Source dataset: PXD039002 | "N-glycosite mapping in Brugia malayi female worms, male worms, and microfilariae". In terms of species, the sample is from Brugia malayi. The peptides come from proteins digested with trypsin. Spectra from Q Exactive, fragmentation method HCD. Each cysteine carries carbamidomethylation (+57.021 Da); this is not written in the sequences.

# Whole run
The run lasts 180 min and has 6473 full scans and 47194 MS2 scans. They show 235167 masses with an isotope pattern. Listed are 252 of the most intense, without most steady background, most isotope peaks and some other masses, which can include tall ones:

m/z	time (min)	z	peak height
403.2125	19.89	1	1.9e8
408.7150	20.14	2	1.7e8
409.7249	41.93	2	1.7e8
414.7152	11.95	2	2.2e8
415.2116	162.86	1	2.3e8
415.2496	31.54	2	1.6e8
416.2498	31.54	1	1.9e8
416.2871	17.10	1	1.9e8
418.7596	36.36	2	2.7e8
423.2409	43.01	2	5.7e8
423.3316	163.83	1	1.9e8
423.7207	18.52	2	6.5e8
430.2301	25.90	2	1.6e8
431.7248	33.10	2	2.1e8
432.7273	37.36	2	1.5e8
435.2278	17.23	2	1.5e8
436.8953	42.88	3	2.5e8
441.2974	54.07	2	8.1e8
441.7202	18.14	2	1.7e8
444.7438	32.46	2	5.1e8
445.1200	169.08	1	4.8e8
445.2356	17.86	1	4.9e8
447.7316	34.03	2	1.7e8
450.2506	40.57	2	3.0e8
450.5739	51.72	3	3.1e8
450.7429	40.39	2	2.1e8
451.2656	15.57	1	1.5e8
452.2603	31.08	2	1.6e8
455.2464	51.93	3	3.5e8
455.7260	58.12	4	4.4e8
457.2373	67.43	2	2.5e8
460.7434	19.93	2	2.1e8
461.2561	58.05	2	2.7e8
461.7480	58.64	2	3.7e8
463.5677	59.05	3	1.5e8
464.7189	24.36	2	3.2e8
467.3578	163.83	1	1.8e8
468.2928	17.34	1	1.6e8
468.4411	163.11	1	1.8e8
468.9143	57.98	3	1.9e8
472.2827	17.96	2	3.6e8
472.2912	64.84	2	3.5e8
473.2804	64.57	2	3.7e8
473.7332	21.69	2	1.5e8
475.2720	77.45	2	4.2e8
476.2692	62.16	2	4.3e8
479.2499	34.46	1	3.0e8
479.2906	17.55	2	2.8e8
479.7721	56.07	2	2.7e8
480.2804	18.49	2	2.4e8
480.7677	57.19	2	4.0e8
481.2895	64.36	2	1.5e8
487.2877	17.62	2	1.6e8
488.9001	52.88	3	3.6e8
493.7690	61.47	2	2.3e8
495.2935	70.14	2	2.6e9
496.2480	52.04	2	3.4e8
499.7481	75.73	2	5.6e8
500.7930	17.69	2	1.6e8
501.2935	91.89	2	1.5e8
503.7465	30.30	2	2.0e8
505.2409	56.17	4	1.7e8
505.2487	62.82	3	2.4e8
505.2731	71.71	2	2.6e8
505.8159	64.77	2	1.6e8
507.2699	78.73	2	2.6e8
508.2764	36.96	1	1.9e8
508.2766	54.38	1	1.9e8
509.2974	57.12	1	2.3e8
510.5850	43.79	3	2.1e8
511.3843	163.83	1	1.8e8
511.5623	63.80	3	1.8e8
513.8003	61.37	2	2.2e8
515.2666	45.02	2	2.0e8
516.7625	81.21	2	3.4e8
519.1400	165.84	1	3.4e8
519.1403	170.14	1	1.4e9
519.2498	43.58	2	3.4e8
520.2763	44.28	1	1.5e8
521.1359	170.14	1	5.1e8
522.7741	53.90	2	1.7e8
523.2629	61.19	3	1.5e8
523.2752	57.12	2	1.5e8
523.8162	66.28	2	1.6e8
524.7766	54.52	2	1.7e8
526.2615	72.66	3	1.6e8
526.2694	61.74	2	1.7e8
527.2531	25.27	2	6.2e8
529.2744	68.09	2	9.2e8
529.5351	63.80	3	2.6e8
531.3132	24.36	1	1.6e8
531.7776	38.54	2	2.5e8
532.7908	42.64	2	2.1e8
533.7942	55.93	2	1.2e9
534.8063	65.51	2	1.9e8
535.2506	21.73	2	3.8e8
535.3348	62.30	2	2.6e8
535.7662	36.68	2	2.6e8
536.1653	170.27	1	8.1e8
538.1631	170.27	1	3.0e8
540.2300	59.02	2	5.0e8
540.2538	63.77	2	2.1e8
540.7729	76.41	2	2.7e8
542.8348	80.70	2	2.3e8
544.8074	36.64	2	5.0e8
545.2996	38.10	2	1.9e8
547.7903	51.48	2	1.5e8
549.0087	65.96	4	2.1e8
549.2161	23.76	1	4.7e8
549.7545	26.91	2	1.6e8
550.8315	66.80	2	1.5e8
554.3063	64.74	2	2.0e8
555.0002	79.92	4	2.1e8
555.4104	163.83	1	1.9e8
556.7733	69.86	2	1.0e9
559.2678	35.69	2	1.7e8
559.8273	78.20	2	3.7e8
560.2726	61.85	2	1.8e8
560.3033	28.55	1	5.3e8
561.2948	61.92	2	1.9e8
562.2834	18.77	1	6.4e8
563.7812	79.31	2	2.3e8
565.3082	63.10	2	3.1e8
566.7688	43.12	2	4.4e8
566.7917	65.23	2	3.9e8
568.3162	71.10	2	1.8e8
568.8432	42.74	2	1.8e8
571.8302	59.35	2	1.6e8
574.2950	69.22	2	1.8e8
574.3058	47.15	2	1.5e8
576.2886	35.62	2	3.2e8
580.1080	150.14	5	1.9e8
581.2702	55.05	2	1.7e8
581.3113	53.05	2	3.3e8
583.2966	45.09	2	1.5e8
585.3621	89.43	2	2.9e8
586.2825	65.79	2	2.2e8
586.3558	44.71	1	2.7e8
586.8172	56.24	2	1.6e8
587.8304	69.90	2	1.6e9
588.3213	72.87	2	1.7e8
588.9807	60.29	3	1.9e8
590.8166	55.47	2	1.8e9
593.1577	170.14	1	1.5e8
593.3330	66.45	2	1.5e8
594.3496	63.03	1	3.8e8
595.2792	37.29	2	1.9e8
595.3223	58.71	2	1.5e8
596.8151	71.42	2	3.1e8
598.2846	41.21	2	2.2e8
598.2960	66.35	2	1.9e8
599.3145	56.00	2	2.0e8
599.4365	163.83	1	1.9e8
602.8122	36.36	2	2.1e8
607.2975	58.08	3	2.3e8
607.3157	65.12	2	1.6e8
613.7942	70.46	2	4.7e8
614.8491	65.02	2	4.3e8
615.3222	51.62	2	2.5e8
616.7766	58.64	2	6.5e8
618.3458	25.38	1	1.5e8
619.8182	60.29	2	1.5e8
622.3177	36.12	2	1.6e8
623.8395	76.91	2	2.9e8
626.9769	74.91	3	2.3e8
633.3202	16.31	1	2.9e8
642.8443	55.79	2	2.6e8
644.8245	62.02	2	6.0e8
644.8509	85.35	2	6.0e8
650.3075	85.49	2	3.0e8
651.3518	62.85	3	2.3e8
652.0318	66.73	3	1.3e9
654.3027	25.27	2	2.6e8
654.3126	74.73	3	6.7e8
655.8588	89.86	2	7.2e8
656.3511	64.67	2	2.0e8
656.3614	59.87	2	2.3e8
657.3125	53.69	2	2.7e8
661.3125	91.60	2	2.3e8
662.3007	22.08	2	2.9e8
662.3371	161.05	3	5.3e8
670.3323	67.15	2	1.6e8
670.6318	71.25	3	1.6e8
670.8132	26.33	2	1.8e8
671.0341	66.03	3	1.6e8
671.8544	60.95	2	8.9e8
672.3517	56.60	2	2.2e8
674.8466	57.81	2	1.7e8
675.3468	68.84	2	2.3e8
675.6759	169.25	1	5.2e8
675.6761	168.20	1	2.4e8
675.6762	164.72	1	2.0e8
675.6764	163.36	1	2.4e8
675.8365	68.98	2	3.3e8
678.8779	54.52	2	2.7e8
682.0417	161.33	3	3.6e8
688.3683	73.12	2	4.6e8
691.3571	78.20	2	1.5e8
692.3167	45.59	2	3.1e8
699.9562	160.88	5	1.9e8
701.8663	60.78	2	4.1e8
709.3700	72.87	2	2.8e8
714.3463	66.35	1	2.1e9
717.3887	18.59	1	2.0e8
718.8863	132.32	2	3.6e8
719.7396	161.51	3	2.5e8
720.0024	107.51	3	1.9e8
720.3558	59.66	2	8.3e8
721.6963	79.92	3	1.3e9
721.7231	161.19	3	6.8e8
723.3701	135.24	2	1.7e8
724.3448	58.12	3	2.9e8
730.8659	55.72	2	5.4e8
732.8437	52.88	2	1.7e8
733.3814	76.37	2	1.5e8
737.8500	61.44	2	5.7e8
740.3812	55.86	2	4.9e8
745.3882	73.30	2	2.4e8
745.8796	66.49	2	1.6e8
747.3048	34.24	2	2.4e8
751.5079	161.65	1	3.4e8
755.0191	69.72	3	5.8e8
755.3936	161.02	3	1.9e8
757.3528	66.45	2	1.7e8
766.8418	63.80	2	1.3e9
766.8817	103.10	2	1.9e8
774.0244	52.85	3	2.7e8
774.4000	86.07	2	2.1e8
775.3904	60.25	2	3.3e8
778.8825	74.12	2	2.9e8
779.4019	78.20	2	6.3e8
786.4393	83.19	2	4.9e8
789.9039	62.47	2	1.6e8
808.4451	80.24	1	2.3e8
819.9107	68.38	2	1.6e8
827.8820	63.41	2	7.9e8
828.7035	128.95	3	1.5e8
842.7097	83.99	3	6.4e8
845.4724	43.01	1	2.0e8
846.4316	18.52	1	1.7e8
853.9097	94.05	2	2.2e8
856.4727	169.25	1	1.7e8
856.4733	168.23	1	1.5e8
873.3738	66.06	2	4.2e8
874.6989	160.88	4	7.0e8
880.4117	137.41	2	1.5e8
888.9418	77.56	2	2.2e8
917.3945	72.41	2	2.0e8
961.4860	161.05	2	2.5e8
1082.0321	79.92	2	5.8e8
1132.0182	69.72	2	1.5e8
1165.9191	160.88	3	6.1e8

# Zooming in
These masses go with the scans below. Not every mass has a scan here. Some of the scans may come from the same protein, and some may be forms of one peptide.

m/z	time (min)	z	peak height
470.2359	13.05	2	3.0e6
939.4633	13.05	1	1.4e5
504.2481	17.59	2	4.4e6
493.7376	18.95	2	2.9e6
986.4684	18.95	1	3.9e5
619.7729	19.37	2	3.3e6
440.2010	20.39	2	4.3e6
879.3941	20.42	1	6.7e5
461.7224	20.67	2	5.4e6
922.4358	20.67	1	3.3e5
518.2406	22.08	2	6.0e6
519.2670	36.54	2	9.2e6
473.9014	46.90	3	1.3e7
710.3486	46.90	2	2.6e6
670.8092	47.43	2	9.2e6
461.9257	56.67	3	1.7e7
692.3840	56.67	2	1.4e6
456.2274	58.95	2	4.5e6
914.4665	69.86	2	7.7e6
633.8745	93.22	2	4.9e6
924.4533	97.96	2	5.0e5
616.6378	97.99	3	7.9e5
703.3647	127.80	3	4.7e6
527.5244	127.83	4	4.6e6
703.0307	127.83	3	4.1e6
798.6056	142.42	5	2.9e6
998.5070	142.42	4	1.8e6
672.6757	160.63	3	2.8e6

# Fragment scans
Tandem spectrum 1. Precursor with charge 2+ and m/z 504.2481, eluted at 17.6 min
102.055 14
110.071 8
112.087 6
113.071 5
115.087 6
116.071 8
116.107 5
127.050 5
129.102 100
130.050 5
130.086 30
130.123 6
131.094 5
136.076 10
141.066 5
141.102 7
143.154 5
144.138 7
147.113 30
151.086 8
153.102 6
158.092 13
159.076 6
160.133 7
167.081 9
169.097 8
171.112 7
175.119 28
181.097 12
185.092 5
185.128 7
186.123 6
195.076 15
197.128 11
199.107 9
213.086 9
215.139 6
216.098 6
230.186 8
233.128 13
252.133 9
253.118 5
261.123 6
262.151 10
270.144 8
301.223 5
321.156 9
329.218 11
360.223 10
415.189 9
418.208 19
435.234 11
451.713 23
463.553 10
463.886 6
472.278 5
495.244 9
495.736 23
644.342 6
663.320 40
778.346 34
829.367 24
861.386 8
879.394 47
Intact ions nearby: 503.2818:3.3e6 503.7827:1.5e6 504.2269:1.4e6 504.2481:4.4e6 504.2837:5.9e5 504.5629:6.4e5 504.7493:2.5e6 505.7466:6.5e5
Candidate peptides:
#1 KTDGGNPYR 99%
From: Reticulon-like protein (Bm6202, A0A4E9FWJ4)
Peak annotations: 112.087 [Imm-R-17], 136.076 [Imm-Y], 158.092 [y1-17], 175.119 [y1], 321.156 [y2-17], 418.208 [y3-17], 435.234 [y3], 495.244 [prec-18(2+)], 495.736 [prec-17(2+)], 663.320 [y6], 778.346 [y7], 861.386 [y8-18], 879.394 [y8]

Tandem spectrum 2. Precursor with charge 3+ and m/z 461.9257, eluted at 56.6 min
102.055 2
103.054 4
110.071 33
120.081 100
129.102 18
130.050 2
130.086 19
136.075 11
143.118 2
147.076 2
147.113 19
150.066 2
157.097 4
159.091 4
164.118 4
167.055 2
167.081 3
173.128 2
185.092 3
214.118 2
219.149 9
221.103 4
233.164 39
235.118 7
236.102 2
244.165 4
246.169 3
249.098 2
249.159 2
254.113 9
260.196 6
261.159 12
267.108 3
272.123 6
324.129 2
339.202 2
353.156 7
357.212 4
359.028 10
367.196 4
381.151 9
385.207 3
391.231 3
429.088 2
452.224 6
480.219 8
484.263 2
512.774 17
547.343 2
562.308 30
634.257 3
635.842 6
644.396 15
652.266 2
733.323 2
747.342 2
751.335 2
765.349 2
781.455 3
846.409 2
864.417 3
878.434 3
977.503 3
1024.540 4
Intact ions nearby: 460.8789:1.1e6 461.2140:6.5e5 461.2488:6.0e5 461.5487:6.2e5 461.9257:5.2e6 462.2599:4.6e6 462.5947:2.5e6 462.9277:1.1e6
Candidate peptides:
#1 LFVGGEHPSSILK 99%
From: Reticulon-like protein (Bm6202, A0A4E9FWJ4)
Peak annotations: 102.055 [Imm-E], 110.071 [Imm-H], 120.081 [Imm-F], 129.102 [y1-18], 130.086 [y1-17], 147.113 [y1], 157.097 [VG internal], 167.081 [PS-18 internal], 185.092 [PS internal], 214.118 [VGG internal], 233.164 [a2], 235.118 [HP internal], 249.098 [EH-18 internal], 254.113 [PSS-18 internal], 260.196 [y2], 261.159 [b2], 267.108 [EH internal], 272.123 [PSS internal], 324.129 [GEH internal], 381.151 [GGEH internal], 385.207 [PSSI internal], 391.231 [y7(2+)], 484.263 [y9(2+)], 512.774 [y10(2+)], 547.343 [y5], 562.308 [y11(2+)], 635.842 [y12(2+)], 644.396 [y6], 781.455 [y7], 1024.540 [y10]

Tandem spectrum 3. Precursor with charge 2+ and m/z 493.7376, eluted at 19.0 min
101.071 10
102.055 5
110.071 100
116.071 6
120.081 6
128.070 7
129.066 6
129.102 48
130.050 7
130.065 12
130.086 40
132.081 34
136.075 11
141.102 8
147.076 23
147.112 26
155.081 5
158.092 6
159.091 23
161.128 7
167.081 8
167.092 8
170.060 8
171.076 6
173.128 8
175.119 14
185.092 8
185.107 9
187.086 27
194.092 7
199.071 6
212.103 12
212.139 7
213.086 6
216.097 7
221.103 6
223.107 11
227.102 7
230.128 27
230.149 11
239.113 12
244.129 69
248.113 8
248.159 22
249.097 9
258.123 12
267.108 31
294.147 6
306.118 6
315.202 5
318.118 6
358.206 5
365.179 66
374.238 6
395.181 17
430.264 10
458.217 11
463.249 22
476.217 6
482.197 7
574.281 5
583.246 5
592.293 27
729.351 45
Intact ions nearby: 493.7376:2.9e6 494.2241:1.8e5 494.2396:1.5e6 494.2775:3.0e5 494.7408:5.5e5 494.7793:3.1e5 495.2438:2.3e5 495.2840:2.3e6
Candidate peptides:
#1 AWHESQTK 99%
From: Bm9133 (Bm9133, A0A0J9XLH0)
Peak annotations: 101.071 [Imm-Q], 102.055 [Imm-E], 110.071 [Imm-H], 129.102 [y1-18], 130.086 [y1-17], 147.112 [y1], 159.091 [Imm-W], 216.097 [SQ internal], 230.128 [a2], 230.149 [y2-18], 239.113 [HE-28 internal], 248.159 [y2], 249.097 [HE-18 internal], 258.123 [b2], 267.108 [HE internal], 358.206 [y3-18], 365.179 [y6(2+)], 395.181 [b3], 458.217 [y7(2+)], 463.249 [y4], 482.197 [HESQ internal], 574.281 [y5-18], 592.293 [y5], 729.351 [y6]

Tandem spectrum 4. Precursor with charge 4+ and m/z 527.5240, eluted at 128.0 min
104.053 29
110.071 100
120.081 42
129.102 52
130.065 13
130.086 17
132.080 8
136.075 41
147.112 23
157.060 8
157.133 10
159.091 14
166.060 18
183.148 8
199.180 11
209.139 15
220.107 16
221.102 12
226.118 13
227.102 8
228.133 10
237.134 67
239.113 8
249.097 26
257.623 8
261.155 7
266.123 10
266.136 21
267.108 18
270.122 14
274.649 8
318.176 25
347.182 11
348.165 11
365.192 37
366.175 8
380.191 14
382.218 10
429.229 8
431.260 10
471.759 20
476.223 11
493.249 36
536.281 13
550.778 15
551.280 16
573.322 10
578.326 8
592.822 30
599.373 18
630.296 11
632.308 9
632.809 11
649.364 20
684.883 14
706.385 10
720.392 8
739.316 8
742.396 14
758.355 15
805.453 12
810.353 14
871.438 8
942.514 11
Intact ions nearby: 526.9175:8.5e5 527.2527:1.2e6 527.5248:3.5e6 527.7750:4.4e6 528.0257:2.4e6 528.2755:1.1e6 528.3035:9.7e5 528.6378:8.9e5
Candidate peptides:
#1 VHQQMDALIEHVQFIGNK 99%
From: Reticulon-like protein (Bm6202, A0A4E9FWJ4)
Peak annotations: 104.053 [Imm-M], 110.071 [Imm-H], 120.081 [Imm-F], 129.102 [y1-18], 130.086 [y1-17], 147.112 [y1], 209.139 [a2], 228.133 [VQ internal], 237.134 [b2], 239.113 [EH-28 internal], 249.097 [EH-18 internal], 261.155 [y2], 266.123 [HQ internal], 267.108 [EH internal], 318.176 [y3], 347.182 [b3-18], 348.165 [b3-17], 365.192 [b3], 366.175 [EHV internal], 380.191 [IEH internal], 431.260 [y4], 471.759 [y8(2+)], 476.223 [b4-17], 493.249 [b4], 536.281 [y9(2+)], 578.326 [y5], 592.822 [y10(2+)], 649.364 [y11(2+)], 684.883 [y12(2+)], 706.385 [y6], 739.316 [b6], 742.396 [y13(2+)], 805.453 [y7], 810.353 [b7], 942.514 [y8]
Likely also present: RPNFDQIIPILEK/3 at m/z 528.30, with 599.373 [y5], 630.296 [b5], 758.355 [b6], 871.438 [b7]

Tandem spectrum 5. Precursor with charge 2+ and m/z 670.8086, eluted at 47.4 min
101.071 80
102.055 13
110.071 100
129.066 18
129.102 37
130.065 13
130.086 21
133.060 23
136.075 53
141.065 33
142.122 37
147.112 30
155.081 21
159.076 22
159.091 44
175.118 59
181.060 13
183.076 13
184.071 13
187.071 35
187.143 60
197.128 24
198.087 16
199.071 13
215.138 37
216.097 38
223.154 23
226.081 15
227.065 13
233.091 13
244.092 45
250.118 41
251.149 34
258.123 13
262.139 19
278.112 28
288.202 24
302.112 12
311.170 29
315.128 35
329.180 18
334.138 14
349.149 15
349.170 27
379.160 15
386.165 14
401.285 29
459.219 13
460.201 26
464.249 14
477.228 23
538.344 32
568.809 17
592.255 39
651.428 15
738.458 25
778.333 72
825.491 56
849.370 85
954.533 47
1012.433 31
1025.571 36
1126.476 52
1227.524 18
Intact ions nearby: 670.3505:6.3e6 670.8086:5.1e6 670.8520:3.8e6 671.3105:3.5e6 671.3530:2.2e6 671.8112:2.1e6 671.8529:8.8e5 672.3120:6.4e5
Candidate peptides:
#1 ITNYAWDQSDK 99%
From: Bm9133 (Bm9133, A0A0J9XLH0)
Peak annotations: 101.071 [Imm-Q], 129.102 [y1-18], 130.086 [y1-17], 136.075 [Imm-Y], 147.112 [y1], 159.091 [Imm-W], 187.143 [a2], 197.128 [b2-18], 215.138 [b2], 262.139 [y2], 311.170 [b3-18], 329.180 [b3], 349.149 [NYA internal], 349.170 [y3], 379.160 [TNY internal], 459.219 [y4-18], 460.201 [y4-17], 477.228 [y4], 592.255 [y5], 778.333 [y6], 849.370 [y7], 1012.433 [y8], 1126.476 [y9], 1227.524 [y10]
Likely also present: ADQAESSLHLIR/2 at m/z 670.35, with 175.118 [y1], 187.071 [b2], 288.202 [y2], 315.128 [b3], 386.165 [b4], 401.285 [y3], 538.344 [y4], 651.428 [y5], 738.458 [y6], 825.491 [y7], 954.533 [y8], 1025.571 [y9]

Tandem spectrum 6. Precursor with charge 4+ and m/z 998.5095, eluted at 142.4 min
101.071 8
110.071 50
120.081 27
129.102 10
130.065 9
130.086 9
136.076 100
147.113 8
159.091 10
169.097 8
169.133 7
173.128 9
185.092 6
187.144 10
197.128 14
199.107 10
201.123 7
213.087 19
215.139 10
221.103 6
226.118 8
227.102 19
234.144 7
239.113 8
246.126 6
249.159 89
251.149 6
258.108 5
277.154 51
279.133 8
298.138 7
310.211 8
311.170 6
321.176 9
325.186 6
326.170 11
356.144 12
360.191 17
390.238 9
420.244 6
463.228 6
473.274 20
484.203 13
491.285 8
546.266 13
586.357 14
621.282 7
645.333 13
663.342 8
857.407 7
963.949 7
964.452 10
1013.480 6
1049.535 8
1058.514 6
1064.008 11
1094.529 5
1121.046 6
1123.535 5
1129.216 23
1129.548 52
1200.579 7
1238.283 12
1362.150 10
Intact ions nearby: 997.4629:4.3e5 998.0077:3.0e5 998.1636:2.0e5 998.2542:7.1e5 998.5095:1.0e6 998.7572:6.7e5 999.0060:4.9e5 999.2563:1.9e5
Candidate peptides:
#1 LYLTIPDIHTVPEEQITVNFTENEVHVNAHDVSSK as its M+2 isotope 90%
From: Bm9133 (Bm9133, A0A0J9XLH0)
Peak annotations: 101.071 [Imm-Q], 110.071 [Imm-H], 120.081 [Imm-F], 129.102 [y1-18], 130.086 [y1-17], 136.076 [Imm-Y], 147.113 [y1], 169.133 [VP-28 internal], 173.128 [TV-28 internal], 185.092 [PD-28 internal], 187.144 [LT-28 internal], 197.128 [VP internal], 199.107 [PE-28 internal], 201.123 [TV internal], 213.087 [PD internal], 215.139 [LT internal], 221.103 [HT-18 internal], 227.102 [PE internal], 234.144 [y2], 239.113 [HT internal], 249.159 [a2], 251.149 [IH internal], 258.108 [EQ internal], 277.154 [b2], 321.176 [y3], 326.170 [IPD internal], 356.144 [PEE internal], 390.238 [b3], 420.244 [y4], 463.228 [PDIH internal], 473.274 [b4-18], 484.203 [PEEQ internal], 491.285 [b4], 586.357 [b5-18], 663.342 [PDIHTV internal], 857.407 [y8], 963.949 [y17(2+)], 964.452 [y17(2+) isotope], 1013.480 [y18(2+)], 1058.514 [y28(3+)], 1064.008 [y19(2+)], 1129.216 [y30(3+)], 1129.548 [y30(3+) isotope], 1200.579 [y32(3+)], 1238.283 [y33(3+)], 1362.150 [y24(2+)]

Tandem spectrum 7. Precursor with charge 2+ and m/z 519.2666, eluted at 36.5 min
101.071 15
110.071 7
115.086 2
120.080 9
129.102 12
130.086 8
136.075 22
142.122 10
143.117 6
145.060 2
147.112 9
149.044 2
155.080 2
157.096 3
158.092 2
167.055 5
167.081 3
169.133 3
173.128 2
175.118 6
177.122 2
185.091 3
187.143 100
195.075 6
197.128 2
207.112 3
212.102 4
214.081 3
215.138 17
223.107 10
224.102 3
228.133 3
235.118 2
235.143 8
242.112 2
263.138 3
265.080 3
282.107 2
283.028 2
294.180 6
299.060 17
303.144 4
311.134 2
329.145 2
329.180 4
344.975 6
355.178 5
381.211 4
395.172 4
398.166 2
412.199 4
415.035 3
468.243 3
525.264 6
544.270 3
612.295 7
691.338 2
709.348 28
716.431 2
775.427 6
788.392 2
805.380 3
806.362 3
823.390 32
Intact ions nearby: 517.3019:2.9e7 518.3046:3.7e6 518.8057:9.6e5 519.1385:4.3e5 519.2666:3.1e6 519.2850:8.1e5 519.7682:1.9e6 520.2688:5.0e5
Candidate peptides:
#1 TINPSGSSFK 99%
From: Bm9133 (Bm9133, A0A0J9XLH0)
Peak annotations: 120.080 [Imm-F], 129.102 [y1-18], 130.086 [y1-17], 145.060 [SG internal], 147.112 [y1], 157.096 [PS-28 internal], 167.081 [PS-18 internal], 185.091 [PS internal], 187.143 [a2], 197.128 [b2-18], 212.102 [NP internal], 215.138 [b2], 224.102 [PSG-18 internal], 228.133 [IN internal], 242.112 [PSG internal], 263.138 [y5(2+)], 294.180 [y2], 329.145 [PSGS internal], 329.180 [b3], 355.178 [y7(2+)], 381.211 [y3], 412.199 [y8(2+)], 468.243 [y4], 525.264 [y5], 612.295 [y6], 691.338 [y7-18], 709.348 [y7], 805.380 [y8-18], 806.362 [y8-17], 823.390 [y8]

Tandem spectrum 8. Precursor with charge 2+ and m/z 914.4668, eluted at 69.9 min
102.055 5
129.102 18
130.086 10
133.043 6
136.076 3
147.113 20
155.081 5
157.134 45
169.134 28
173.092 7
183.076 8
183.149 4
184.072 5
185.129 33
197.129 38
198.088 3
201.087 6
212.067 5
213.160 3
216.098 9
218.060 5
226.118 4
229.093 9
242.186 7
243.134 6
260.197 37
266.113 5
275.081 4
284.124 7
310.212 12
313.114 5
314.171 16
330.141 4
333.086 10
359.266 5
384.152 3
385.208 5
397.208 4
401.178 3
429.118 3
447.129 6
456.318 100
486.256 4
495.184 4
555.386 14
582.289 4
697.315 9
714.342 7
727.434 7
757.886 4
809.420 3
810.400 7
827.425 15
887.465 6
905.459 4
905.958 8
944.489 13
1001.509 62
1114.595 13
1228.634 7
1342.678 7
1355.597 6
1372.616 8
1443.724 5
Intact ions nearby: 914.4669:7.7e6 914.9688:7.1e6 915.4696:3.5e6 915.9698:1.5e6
Candidate peptides:
#1 ALEATNNIGGCGDVPVLK 99%
From: Bm9133 (Bm9133, A0A0J9XLH0)
Peak annotations: 102.055 [Imm-E], 129.102 [y1-18], 130.086 [y1-17], 133.043 [Imm-C(cam)], 147.113 [y1], 155.081 [AT-18 internal], 157.134 [a2], 169.134 [VP-28 internal], 173.092 [AT internal], 183.076 [EA-18 internal], 185.129 [b2], 197.129 [VP internal], 198.088 [TN-18 internal], 201.087 [EA internal], 213.160 [VL internal], 216.098 [TN internal], 218.060 [GC internal], 229.093 [NN internal], 242.186 [y2-18], 243.134 [LE internal], 260.197 [y2], 275.081 [GGC internal], 310.212 [PVL internal], 314.171 [b3], 330.141 [TNN internal], 333.086 [CGD internal], 359.266 [y3], 385.208 [b4], 401.178 [ATNN internal], 456.318 [y4], 486.256 [b5], 555.386 [y5], 582.289 [b6-18], 697.315 [b7-17], 714.342 [b7], 727.434 [y7], 757.886 [y15(2+)], 809.420 [b8-18], 810.400 [b8-17], 827.425 [b8], 887.465 [y8], 905.459 [prec-18(2+)], 905.958 [prec-17(2+)], 944.489 [y9], 1001.509 [y10], 1114.595 [y11], 1228.634 [y12], 1342.678 [y13], 1355.597 [b14-17], 1372.616 [b14], 1443.724 [y14]

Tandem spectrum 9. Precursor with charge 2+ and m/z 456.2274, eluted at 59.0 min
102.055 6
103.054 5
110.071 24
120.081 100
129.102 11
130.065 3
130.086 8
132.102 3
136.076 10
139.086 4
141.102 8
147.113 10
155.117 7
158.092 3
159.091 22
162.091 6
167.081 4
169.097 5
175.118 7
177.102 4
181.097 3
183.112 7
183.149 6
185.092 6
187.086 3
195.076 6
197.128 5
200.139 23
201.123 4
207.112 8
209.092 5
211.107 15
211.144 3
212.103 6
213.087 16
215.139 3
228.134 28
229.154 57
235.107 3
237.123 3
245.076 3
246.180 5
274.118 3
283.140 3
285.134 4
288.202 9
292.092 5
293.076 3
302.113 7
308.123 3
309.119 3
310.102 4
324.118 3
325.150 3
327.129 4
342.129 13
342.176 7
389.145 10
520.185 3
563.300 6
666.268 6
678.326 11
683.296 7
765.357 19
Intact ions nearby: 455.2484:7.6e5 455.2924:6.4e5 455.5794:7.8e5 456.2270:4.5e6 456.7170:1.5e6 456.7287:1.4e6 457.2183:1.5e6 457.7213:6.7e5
Candidate peptides:
#1 NLNPDEPL 90%
From: Bm9133 (Bm9133, A0A0J9XLH0)
Peak annotations: 102.055 [Imm-E], 132.102 [y1], 200.139 [a2], 211.107 [b2-17], 211.144 [y2-18], 228.134 [b2], 229.154 [y2], 324.118 [PDE-18 internal], 325.150 [b3-17], 327.129 [NPD internal], 342.129 [PDE internal], 342.176 [b3], 666.268 [b6-17], 683.296 [b6]

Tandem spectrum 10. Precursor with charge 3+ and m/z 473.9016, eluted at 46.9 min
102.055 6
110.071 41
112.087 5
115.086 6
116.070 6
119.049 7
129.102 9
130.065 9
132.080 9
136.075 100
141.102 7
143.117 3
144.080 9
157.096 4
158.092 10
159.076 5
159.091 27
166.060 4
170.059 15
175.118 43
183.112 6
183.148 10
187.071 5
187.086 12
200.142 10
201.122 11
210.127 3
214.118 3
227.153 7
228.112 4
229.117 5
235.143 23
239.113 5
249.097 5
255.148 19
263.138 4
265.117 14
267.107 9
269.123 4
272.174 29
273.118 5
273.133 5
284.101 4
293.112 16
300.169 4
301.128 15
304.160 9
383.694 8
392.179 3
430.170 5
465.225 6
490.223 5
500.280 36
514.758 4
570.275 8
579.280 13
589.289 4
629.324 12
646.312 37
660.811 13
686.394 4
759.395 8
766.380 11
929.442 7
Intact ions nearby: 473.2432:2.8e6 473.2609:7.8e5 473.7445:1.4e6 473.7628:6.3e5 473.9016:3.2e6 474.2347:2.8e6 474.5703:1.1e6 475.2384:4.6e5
Candidate peptides:
#1 VYEVYHEPIDR 99%
From: Reticulon-like protein (Bm6202, A0A4E9FWJ4)
Peak annotations: 102.055 [Imm-E], 110.071 [Imm-H], 112.087 [Imm-R-17], 136.075 [Imm-Y], 158.092 [y1-17], 175.118 [y1], 201.122 [EV-28 internal], 229.117 [EV internal], 235.143 [a2], 239.113 [HE-28 internal], 249.097 [HE-18 internal], 263.138 [b2], 265.117 [YE-28 internal], 267.107 [HE internal], 273.118 [y2-17], 273.133 [YH-28 internal], 293.112 [YE internal], 301.128 [YH internal], 383.694 [y6(2+)], 392.179 [b3], 430.170 [YHE internal], 465.225 [y7(2+)], 500.280 [y4], 514.758 [y8(2+)], 570.275 [y9-18(2+)], 579.280 [y9(2+)], 629.324 [y5], 660.811 [y10(2+)], 766.380 [y6], 929.442 [y7]
Likely also present: WIGVGEER/2 at m/z 473.24, with 300.169 [b2], 304.160 [y2], 490.223 [y4], 589.289 [y5], 646.312 [y6], 759.395 [y7]

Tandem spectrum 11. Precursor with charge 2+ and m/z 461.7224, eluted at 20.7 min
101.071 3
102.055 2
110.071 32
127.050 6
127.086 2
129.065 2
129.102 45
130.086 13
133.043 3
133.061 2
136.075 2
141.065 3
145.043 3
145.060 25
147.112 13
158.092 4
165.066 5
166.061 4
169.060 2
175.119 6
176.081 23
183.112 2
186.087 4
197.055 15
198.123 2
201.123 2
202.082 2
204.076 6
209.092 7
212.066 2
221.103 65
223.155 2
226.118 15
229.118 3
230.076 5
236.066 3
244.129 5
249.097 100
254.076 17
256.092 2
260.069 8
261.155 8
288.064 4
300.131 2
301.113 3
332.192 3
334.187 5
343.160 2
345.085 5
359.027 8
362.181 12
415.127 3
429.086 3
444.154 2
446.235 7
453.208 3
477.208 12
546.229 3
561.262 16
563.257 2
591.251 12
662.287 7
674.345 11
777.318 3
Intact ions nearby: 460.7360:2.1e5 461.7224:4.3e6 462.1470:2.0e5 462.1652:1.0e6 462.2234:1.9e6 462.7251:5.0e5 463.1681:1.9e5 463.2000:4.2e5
Candidate peptides:
#1 (pyro)-QHIDNANK 99%
From: Reticulon-like protein (Bm6202, A0A4E9FWJ4)
Peak annotations: 101.071 [Imm-Q], 110.071 [Imm-H], 129.102 [y1-18], 130.086 [y1-17], 147.112 [y1], 158.092 [NA-28 internal], 186.087 [NA internal], 201.123 [ID-28 internal], 202.082 [DN-28 internal], 221.103 [a2], 229.118 [ID internal], 230.076 [DN internal], 244.129 [y2-17], 249.097 [b2], 261.155 [y2], 300.131 [NAN internal], 301.113 [DNA internal], 332.192 [y3], 334.187 [a3], 343.160 [IDN internal], 362.181 [b3], 446.235 [y4], 453.208 [prec-17(2+)], 477.208 [b4], 561.262 [y5], 563.257 [a5], 591.251 [b5], 662.287 [b6], 674.345 [y6]

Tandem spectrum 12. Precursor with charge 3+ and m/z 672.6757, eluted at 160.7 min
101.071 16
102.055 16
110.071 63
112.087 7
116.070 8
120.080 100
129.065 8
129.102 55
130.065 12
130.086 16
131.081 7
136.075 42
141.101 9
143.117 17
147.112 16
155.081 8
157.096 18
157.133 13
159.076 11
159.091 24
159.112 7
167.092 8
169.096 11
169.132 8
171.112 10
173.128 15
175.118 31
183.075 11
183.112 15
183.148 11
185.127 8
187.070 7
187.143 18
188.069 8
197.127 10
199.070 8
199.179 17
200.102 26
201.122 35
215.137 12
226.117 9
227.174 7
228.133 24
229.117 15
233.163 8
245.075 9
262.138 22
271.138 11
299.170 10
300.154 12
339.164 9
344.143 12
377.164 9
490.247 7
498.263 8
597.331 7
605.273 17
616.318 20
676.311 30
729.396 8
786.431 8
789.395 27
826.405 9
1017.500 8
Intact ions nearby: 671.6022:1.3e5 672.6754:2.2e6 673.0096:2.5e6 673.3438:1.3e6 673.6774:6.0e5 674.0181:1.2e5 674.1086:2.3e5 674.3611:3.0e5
Candidate peptides:
#1 GVAAQAVSSVEDILADLDDK 99%
From: Reticulon-like protein (Bm6202, A0A4E9FWJ4)
Peak annotations: 101.071 [Imm-Q], 102.055 [Imm-E], 129.102 [a2], 130.086 [y1-17], 147.112 [y1], 157.096 [b2], 228.133 [b3], 262.138 [y2], 271.138 [AAQ internal], 299.170 [b4], 300.154 [LAD internal], 344.143 [VED internal], 377.164 [y3], 490.247 [y4], 498.263 [b6], 597.331 [b7], 605.273 [y5], 676.311 [y6], 789.395 [y7], 1017.500 [y9]

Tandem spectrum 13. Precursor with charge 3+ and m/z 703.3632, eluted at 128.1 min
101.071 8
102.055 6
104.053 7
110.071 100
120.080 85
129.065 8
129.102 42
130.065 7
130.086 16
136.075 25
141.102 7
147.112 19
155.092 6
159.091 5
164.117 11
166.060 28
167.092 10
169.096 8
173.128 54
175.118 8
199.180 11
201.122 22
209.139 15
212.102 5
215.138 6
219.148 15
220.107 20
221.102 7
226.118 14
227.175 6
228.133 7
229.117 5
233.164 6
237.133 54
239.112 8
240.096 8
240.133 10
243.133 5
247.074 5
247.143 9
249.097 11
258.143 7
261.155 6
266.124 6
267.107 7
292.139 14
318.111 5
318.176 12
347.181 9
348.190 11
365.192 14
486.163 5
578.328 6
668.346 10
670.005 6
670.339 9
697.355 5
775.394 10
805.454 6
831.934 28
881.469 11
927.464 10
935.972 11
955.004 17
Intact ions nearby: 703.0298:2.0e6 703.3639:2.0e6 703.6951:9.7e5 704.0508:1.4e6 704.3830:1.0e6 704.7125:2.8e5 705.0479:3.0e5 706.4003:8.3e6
Candidate peptides:
#1 VHQQMDALIEHVQFIGNK as its M+1 isotope 90%
From: Reticulon-like protein (Bm6202, A0A4E9FWJ4)
Peak annotations: 101.071 [Imm-Q], 102.055 [Imm-E], 104.053 [Imm-M], 110.071 [Imm-H], 120.080 [Imm-F], 129.102 [y1-18], 130.086 [y1-17], 147.112 [y1], 209.139 [a2], 237.133 [b2], 261.155 [y2], 318.111 [MDA internal], 318.176 [y3], 347.181 [b3-18], 365.192 [b3], 578.328 [y5], 670.005 [y17(3+)], 670.339 [y17(3+) isotope], 697.355 [prec-17(3+)], 805.454 [y7], 927.464 [y16-17(2+)], 935.972 [y16(2+)]

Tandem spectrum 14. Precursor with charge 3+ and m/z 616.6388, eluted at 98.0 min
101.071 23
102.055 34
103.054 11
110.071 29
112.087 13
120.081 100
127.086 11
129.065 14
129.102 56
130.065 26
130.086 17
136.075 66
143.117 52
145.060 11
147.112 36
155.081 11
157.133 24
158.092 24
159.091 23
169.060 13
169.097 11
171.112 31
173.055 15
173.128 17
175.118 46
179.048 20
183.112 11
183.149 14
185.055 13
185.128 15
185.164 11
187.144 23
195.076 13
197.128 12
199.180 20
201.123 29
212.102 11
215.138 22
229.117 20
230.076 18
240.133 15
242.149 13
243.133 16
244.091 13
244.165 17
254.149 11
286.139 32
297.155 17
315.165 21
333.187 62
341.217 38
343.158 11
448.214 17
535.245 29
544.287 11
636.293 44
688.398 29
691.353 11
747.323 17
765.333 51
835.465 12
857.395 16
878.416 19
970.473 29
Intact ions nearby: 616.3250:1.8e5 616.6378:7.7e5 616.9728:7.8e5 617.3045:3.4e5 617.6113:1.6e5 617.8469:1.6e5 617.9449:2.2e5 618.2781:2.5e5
Candidate peptides:
#1 N(deam)GGIENVTAIIETSDGTR 98%
From: Staphylococcal nuclease domain-containing protein 1 (Bma-tsn-1, A0A1I9G1A5)
Peak annotations: 102.055 [Imm-E], 112.087 [Imm-R-17], 145.060 [a2], 158.092 [y1-17], 173.055 [b2], 175.118 [y1], 230.076 [b3], 315.165 [a4], 333.187 [y3], 343.158 [b4], 448.214 [y4], 535.245 [y5], 636.293 [y6], 747.323 [y7-18], 765.333 [y7], 857.395 [b9], 878.416 [y8], 970.473 [b10]

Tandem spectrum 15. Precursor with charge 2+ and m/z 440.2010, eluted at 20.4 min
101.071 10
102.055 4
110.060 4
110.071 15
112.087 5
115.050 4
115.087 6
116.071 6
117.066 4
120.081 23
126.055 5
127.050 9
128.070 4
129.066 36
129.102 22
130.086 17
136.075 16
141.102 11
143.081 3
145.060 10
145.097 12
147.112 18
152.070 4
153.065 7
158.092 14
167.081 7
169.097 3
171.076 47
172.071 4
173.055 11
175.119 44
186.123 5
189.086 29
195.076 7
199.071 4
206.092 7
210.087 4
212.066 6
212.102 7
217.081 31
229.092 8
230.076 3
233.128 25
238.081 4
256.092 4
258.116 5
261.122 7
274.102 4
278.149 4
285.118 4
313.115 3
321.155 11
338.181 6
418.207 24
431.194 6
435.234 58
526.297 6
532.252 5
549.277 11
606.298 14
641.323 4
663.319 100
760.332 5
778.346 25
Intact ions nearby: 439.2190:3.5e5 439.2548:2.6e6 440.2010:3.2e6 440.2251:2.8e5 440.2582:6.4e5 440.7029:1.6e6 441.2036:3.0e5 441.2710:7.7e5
Compared with scan 1, this peptide measures about 128.09 Da lighter. Recurring here: that scan's y1, y3, y6 and y7.
Candidate peptides:
#1 TDGGNPYR 99%
From: Reticulon-like protein (Bm6202, A0A4E9FWJ4)
Peak annotations: 112.087 [Imm-R-17], 115.050 [GG internal], 136.075 [Imm-Y], 145.060 [DG-28 internal], 158.092 [y1-17], 172.071 [GN internal], 173.055 [DG internal], 175.119 [y1], 189.086 [a2], 199.071 [b2-18], 212.102 [NP internal], 217.081 [b2], 229.092 [GGN internal], 230.076 [DGG internal], 233.128 [PY-28 internal], 256.092 [b3-18], 261.122 [PY internal], 274.102 [b3], 313.115 [b4-18], 321.155 [y2-17], 338.181 [y2], 418.207 [y3-17], 431.194 [prec-18(2+)], 435.234 [y3], 532.252 [y4-17], 549.277 [y4], 606.298 [y5], 663.319 [y6], 760.332 [y7-18], 778.346 [y7]

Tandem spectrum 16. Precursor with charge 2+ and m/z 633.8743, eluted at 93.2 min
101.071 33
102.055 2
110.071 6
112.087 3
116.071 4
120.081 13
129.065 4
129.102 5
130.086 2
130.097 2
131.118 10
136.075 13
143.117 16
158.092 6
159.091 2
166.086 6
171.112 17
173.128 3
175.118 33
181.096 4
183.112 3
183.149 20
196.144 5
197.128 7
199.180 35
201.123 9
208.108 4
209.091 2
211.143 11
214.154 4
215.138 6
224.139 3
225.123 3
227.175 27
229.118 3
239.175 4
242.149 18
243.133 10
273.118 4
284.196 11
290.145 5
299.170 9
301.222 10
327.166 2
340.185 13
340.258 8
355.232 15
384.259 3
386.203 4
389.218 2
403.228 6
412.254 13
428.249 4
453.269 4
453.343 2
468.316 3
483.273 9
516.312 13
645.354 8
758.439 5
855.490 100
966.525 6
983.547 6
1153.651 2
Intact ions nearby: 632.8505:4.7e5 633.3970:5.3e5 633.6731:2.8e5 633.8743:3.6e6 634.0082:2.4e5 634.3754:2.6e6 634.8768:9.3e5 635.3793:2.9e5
Candidate peptides:
#1 LGLQPIELLDR 99%
From: BMA-SNF-1, isoform a (bma-snf-1, A0A0K0JLY7)
Peak annotations: 101.071 [Imm-Q], 102.055 [Imm-E], 112.087 [Imm-R-17], 143.117 [a2], 158.092 [y1-17], 171.112 [b2], 175.118 [y1], 183.149 [PI-28 internal], 199.180 [LL-28 internal], 201.123 [LD-28 internal], 211.143 [PI internal], 214.154 [LQ-28 internal], 215.138 [IE-28 internal], 225.123 [IE-18 internal], 227.175 [LL internal], 229.118 [LD internal], 242.149 [LQ internal], 243.133 [IE internal], 273.118 [y2-17], 284.196 [b3], 290.145 [y2], 299.170 [GLQ internal], 340.185 [PIE internal], 384.259 [a4], 386.203 [y3-17], 403.228 [y3], 412.254 [b4], 428.249 [y7(2+)], 453.269 [PIEL internal], 483.273 [y8-18(2+)], 516.312 [y4], 645.354 [y5], 758.439 [y6], 855.490 [y7], 966.525 [y8-17], 983.547 [y8], 1153.651 [y10]

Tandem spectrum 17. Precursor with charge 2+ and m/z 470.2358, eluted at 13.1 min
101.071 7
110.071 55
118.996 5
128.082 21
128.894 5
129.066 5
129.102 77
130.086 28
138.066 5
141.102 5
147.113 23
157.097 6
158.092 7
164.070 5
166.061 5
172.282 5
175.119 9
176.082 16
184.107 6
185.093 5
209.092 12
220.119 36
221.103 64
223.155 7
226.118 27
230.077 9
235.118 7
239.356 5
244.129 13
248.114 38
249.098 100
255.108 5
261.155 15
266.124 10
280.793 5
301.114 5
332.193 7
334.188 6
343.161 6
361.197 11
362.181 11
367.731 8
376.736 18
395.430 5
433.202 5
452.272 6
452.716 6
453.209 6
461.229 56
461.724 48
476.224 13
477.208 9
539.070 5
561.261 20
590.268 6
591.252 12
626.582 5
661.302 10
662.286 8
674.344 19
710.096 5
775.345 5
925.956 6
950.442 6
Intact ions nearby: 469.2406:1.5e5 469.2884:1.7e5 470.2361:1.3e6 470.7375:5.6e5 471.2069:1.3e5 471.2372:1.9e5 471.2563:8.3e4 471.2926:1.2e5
Compared with scan 11, the neutral mass is about 17.03 Da heavier. The peaks in common include scan 11's y1, y2, y3, y5 and y6. Shifted by that mass: scan 11's b2 to 266.124.
Candidate peptides:
#1 QHIDNANK 99%
From: Reticulon-like protein (Bm6202, A0A4E9FWJ4)
Peak annotations: 101.071 [a1], 110.071 [Imm-H], 129.102 [y1-18], 130.086 [y1-17], 147.113 [y1], 230.077 [DN internal], 244.129 [y2-17], 248.114 [b2-18], 249.098 [b2-17], 261.155 [y2], 266.124 [b2], 301.114 [DNA internal], 332.193 [y3], 343.161 [IDN internal], 361.197 [b3-18], 362.181 [b3-17], 461.229 [prec-18(2+)], 461.724 [prec-17(2+)], 476.224 [b4-18], 477.208 [b4-17], 561.261 [y5], 590.268 [b5-18], 591.252 [b5-17], 661.302 [b6-18], 662.286 [b6-17], 674.344 [y6], 775.345 [b7-18]

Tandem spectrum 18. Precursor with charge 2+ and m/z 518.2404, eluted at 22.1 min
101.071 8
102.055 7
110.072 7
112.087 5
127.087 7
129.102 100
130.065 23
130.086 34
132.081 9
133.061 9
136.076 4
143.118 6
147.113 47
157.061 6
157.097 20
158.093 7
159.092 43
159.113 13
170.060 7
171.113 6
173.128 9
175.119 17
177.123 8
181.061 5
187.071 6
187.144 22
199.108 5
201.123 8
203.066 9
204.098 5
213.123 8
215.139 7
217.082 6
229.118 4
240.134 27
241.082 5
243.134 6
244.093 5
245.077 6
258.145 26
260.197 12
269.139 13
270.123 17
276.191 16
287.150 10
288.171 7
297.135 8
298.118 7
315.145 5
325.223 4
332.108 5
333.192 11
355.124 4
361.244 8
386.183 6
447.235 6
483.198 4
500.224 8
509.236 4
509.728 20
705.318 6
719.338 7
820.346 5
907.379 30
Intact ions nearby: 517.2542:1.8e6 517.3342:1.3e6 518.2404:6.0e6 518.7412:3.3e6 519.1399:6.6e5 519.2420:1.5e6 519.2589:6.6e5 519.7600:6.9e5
Candidate peptides:
#1 KSDEENWK 99%
From: Bm9133 (Bm9133, A0A0J9XLH0)
Peak annotations: 102.055 [Imm-E], 129.102 [y1-18], 130.086 [y1-17], 147.113 [y1], 159.092 [Imm-W], 199.108 [b2-17], 332.108 [SDE internal], 333.192 [y2], 447.235 [y3], 509.236 [prec-18(2+)], 509.728 [prec-17(2+)], 705.318 [y5], 820.346 [y6], 907.379 [y7]

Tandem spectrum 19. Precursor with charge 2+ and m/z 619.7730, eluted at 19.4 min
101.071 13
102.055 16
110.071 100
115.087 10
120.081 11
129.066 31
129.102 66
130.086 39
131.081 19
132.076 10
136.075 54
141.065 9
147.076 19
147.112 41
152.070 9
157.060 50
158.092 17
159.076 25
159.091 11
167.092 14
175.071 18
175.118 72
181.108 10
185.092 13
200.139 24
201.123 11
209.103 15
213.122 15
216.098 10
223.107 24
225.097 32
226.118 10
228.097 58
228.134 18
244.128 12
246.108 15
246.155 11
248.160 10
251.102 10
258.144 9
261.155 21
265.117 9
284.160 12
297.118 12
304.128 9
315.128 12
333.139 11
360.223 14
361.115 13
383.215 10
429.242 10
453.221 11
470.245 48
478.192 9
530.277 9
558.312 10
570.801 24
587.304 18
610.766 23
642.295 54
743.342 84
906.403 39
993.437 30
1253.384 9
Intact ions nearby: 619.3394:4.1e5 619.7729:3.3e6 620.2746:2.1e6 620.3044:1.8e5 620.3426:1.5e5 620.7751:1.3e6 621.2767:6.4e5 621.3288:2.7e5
Candidate peptides:
#1 SSASYTGDSHAR 99%
From: Reticulon-like protein (Bm6202, A0A4E9FWJ4)
Peak annotations: 110.071 [Imm-H], 131.081 [SA-28 internal], 136.075 [Imm-Y], 141.065 [SA-18 internal], 147.076 [a2], 157.060 [b2-18], 158.092 [y1-17], 159.076 [SA internal], 175.071 [b2], 175.118 [y1], 181.108 [HA-28 internal], 209.103 [HA internal], 223.107 [SY-28 internal], 225.097 [SH internal], 228.097 [b3-18], 246.108 [b3], 246.155 [y2], 251.102 [SY internal], 265.117 [YT internal], 315.128 [b4-18], 333.139 [b4], 383.215 [y3], 453.221 [y4-17], 470.245 [y4], 478.192 [b5-18], 610.766 [prec-18(2+)], 642.295 [y6], 743.342 [y7], 906.403 [y8], 993.437 [y9]

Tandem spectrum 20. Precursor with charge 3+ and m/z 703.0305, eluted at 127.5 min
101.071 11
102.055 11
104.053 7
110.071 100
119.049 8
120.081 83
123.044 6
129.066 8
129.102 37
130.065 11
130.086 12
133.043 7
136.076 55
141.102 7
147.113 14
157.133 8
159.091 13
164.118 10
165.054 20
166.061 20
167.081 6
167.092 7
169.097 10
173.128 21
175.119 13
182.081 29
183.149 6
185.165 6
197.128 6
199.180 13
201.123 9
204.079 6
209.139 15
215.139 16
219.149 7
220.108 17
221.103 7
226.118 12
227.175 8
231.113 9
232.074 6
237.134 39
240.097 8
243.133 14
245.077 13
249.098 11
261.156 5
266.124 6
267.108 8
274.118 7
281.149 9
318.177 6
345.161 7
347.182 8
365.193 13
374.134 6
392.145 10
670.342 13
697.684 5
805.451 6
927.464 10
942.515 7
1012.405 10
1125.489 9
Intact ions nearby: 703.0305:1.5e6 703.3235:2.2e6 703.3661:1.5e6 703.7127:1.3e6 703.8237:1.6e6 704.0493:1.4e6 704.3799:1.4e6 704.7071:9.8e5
Same neutral mass as scan 4, at another charge and at about the same time. Shared peaks include scan 4's b2, b3, y1, y2, y3, y7 and y8.
Candidate peptides:
#1 VHQQMDALIEHVQFIGNK 90%
From: Reticulon-like protein (Bm6202, A0A4E9FWJ4)
Peak annotations: 101.071 [Imm-Q], 102.055 [Imm-E], 104.053 [Imm-M], 110.071 [Imm-H], 120.081 [Imm-F], 129.102 [y1-18], 130.086 [y1-17], 147.113 [y1], 209.139 [a2], 237.134 [b2], 261.156 [y2], 318.177 [y3], 347.182 [b3-18], 365.193 [b3], 805.451 [y7], 927.464 [y16-17(2+)], 942.515 [y8]

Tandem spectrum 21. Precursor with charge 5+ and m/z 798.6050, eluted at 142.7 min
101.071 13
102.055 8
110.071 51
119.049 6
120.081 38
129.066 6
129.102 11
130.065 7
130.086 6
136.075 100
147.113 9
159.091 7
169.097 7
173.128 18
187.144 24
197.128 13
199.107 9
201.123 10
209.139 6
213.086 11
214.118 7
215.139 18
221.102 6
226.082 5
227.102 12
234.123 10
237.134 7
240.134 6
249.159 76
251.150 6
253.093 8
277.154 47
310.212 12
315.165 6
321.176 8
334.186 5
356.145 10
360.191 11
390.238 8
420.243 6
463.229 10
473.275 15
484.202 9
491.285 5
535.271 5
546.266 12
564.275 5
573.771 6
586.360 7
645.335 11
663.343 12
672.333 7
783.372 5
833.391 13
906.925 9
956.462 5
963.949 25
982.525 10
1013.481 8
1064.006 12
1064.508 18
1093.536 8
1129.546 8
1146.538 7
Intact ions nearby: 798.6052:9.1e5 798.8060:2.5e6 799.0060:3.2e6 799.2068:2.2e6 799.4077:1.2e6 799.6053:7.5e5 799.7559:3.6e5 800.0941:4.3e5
Candidate peptides:
#1 LYLTIPDIHTVPEEQITVNFTENEVHVNAHDVSSK 90%
From: Bm9133 (Bm9133, A0A0J9XLH0)
Peak annotations: 101.071 [Imm-Q], 102.055 [Imm-E], 110.071 [Imm-H], 120.081 [Imm-F], 129.102 [y1-18], 130.086 [y1-17], 136.075 [Imm-Y], 147.113 [y1], 173.128 [TV-28 internal], 187.144 [LT-28 internal], 197.128 [VP internal], 199.107 [PE-28 internal], 201.123 [TV internal], 209.139 [VH-28 internal], 213.086 [PD internal], 214.118 [VN internal], 215.139 [LT internal], 227.102 [PE internal], 237.134 [VH internal], 249.159 [a2], 251.150 [IH internal], 253.093 [HD internal], 277.154 [b2], 315.165 [TVN internal], 321.176 [y3], 356.145 [PEE internal], 390.238 [b3], 420.243 [y4], 463.229 [PDIH internal], 473.275 [b4-18], 484.202 [PEEQ internal], 491.285 [b4], 535.271 [y5], 564.275 [PDIHT internal], 586.360 [b5-18], 663.343 [PDIHTV internal], 672.333 [y6], 833.391 [y15(2+)], 906.925 [y16(2+)], 963.949 [y17(2+)], 982.525 [b17(2+)], 1013.481 [y18(2+)], 1064.006 [y19(2+)], 1064.508 [y19(2+) isotope], 1093.536 [y10]

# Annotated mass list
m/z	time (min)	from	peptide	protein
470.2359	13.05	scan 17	QHIDNANK	Reticulon-like protein (A0A4E9FWJ4)
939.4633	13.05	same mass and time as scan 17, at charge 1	QHIDNANK	Reticulon-like protein (A0A4E9FWJ4)
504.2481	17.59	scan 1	KTDGGNPYR	Reticulon-like protein (A0A4E9FWJ4)
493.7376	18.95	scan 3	AWHESQTK	Bm9133 (A0A0J9XLH0)
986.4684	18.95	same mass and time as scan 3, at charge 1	AWHESQTK	Bm9133 (A0A0J9XLH0)
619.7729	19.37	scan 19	SSASYTGDSHAR	Reticulon-like protein (A0A4E9FWJ4)
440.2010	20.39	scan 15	TDGGNPYR	Reticulon-like protein (A0A4E9FWJ4)
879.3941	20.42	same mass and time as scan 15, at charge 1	TDGGNPYR	Reticulon-like protein (A0A4E9FWJ4)
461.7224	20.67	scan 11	(pyro)-QHIDNANK	Reticulon-like protein (A0A4E9FWJ4)
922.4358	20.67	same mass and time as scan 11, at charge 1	(pyro)-QHIDNANK	Reticulon-like protein (A0A4E9FWJ4)
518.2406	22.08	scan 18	KSDEENWK	Bm9133 (A0A0J9XLH0)
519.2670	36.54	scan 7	TINPSGSSFK	Bm9133 (A0A0J9XLH0)
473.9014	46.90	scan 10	VYEVYHEPIDR	Reticulon-like protein (A0A4E9FWJ4)
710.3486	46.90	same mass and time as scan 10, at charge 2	VYEVYHEPIDR	Reticulon-like protein (A0A4E9FWJ4)
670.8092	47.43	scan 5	ITNYAWDQSDK	Bm9133 (A0A0J9XLH0)
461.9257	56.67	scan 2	LFVGGEHPSSILK	Reticulon-like protein (A0A4E9FWJ4)
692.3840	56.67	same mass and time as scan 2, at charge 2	LFVGGEHPSSILK	Reticulon-like protein (A0A4E9FWJ4)
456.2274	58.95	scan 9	NLNPDEPL	Bm9133 (A0A0J9XLH0)
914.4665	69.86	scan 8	ALEATNNIGGCGDVPVLK	Bm9133 (A0A0J9XLH0)
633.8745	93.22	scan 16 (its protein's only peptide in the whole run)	LGLQPIELLDR	bma-snf-1 (rests on one peptide)
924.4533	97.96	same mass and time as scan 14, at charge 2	N(deam)GGIENVTAIIETSDGTR	Bma-tsn-1
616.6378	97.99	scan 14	N(deam)GGIENVTAIIETSDGTR	Bma-tsn-1
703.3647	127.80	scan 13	VHQQMDALIEHVQFIGNK as its M+1 isotope	Reticulon-like protein (A0A4E9FWJ4)
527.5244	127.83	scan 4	VHQQMDALIEHVQFIGNK	Reticulon-like protein (A0A4E9FWJ4)
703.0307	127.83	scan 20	VHQQMDALIEHVQFIGNK	Reticulon-like protein (A0A4E9FWJ4)
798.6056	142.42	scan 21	LYLTIPDIHTVPEEQITVNFTENEVHVNAHDVSSK	Bm9133 (A0A0J9XLH0)
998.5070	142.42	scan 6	LYLTIPDIHTVPEEQITVNFTENEVHVNAHDVSSK as its M+2 isotope	Bm9133 (A0A0J9XLH0)
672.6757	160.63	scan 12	GVAAQAVSSVEDILADLDDK	Reticulon-like protein (A0A4E9FWJ4)

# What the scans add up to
- Scans 1, 2, 4, 10, 11, 12, 13, 15, 17, 19 and 20: 8 peptides of Reticulon-like protein (Bm6202, A0A4E9FWJ4). These scans cover residues 280-299, 302-313, 473-485, 563-571, 586-603, 652-662 and 669-676 of its 701 residues.
- Scans 3, 5, 6, 7, 8, 9, 18 and 21: 7 peptides of Bm9133 (Bm9133, A0A0J9XLH0). These scans cover residues 43-60, 79-89, 93-127, 139-148, 160-167, 216-223 and 225-232 of its 232 residues.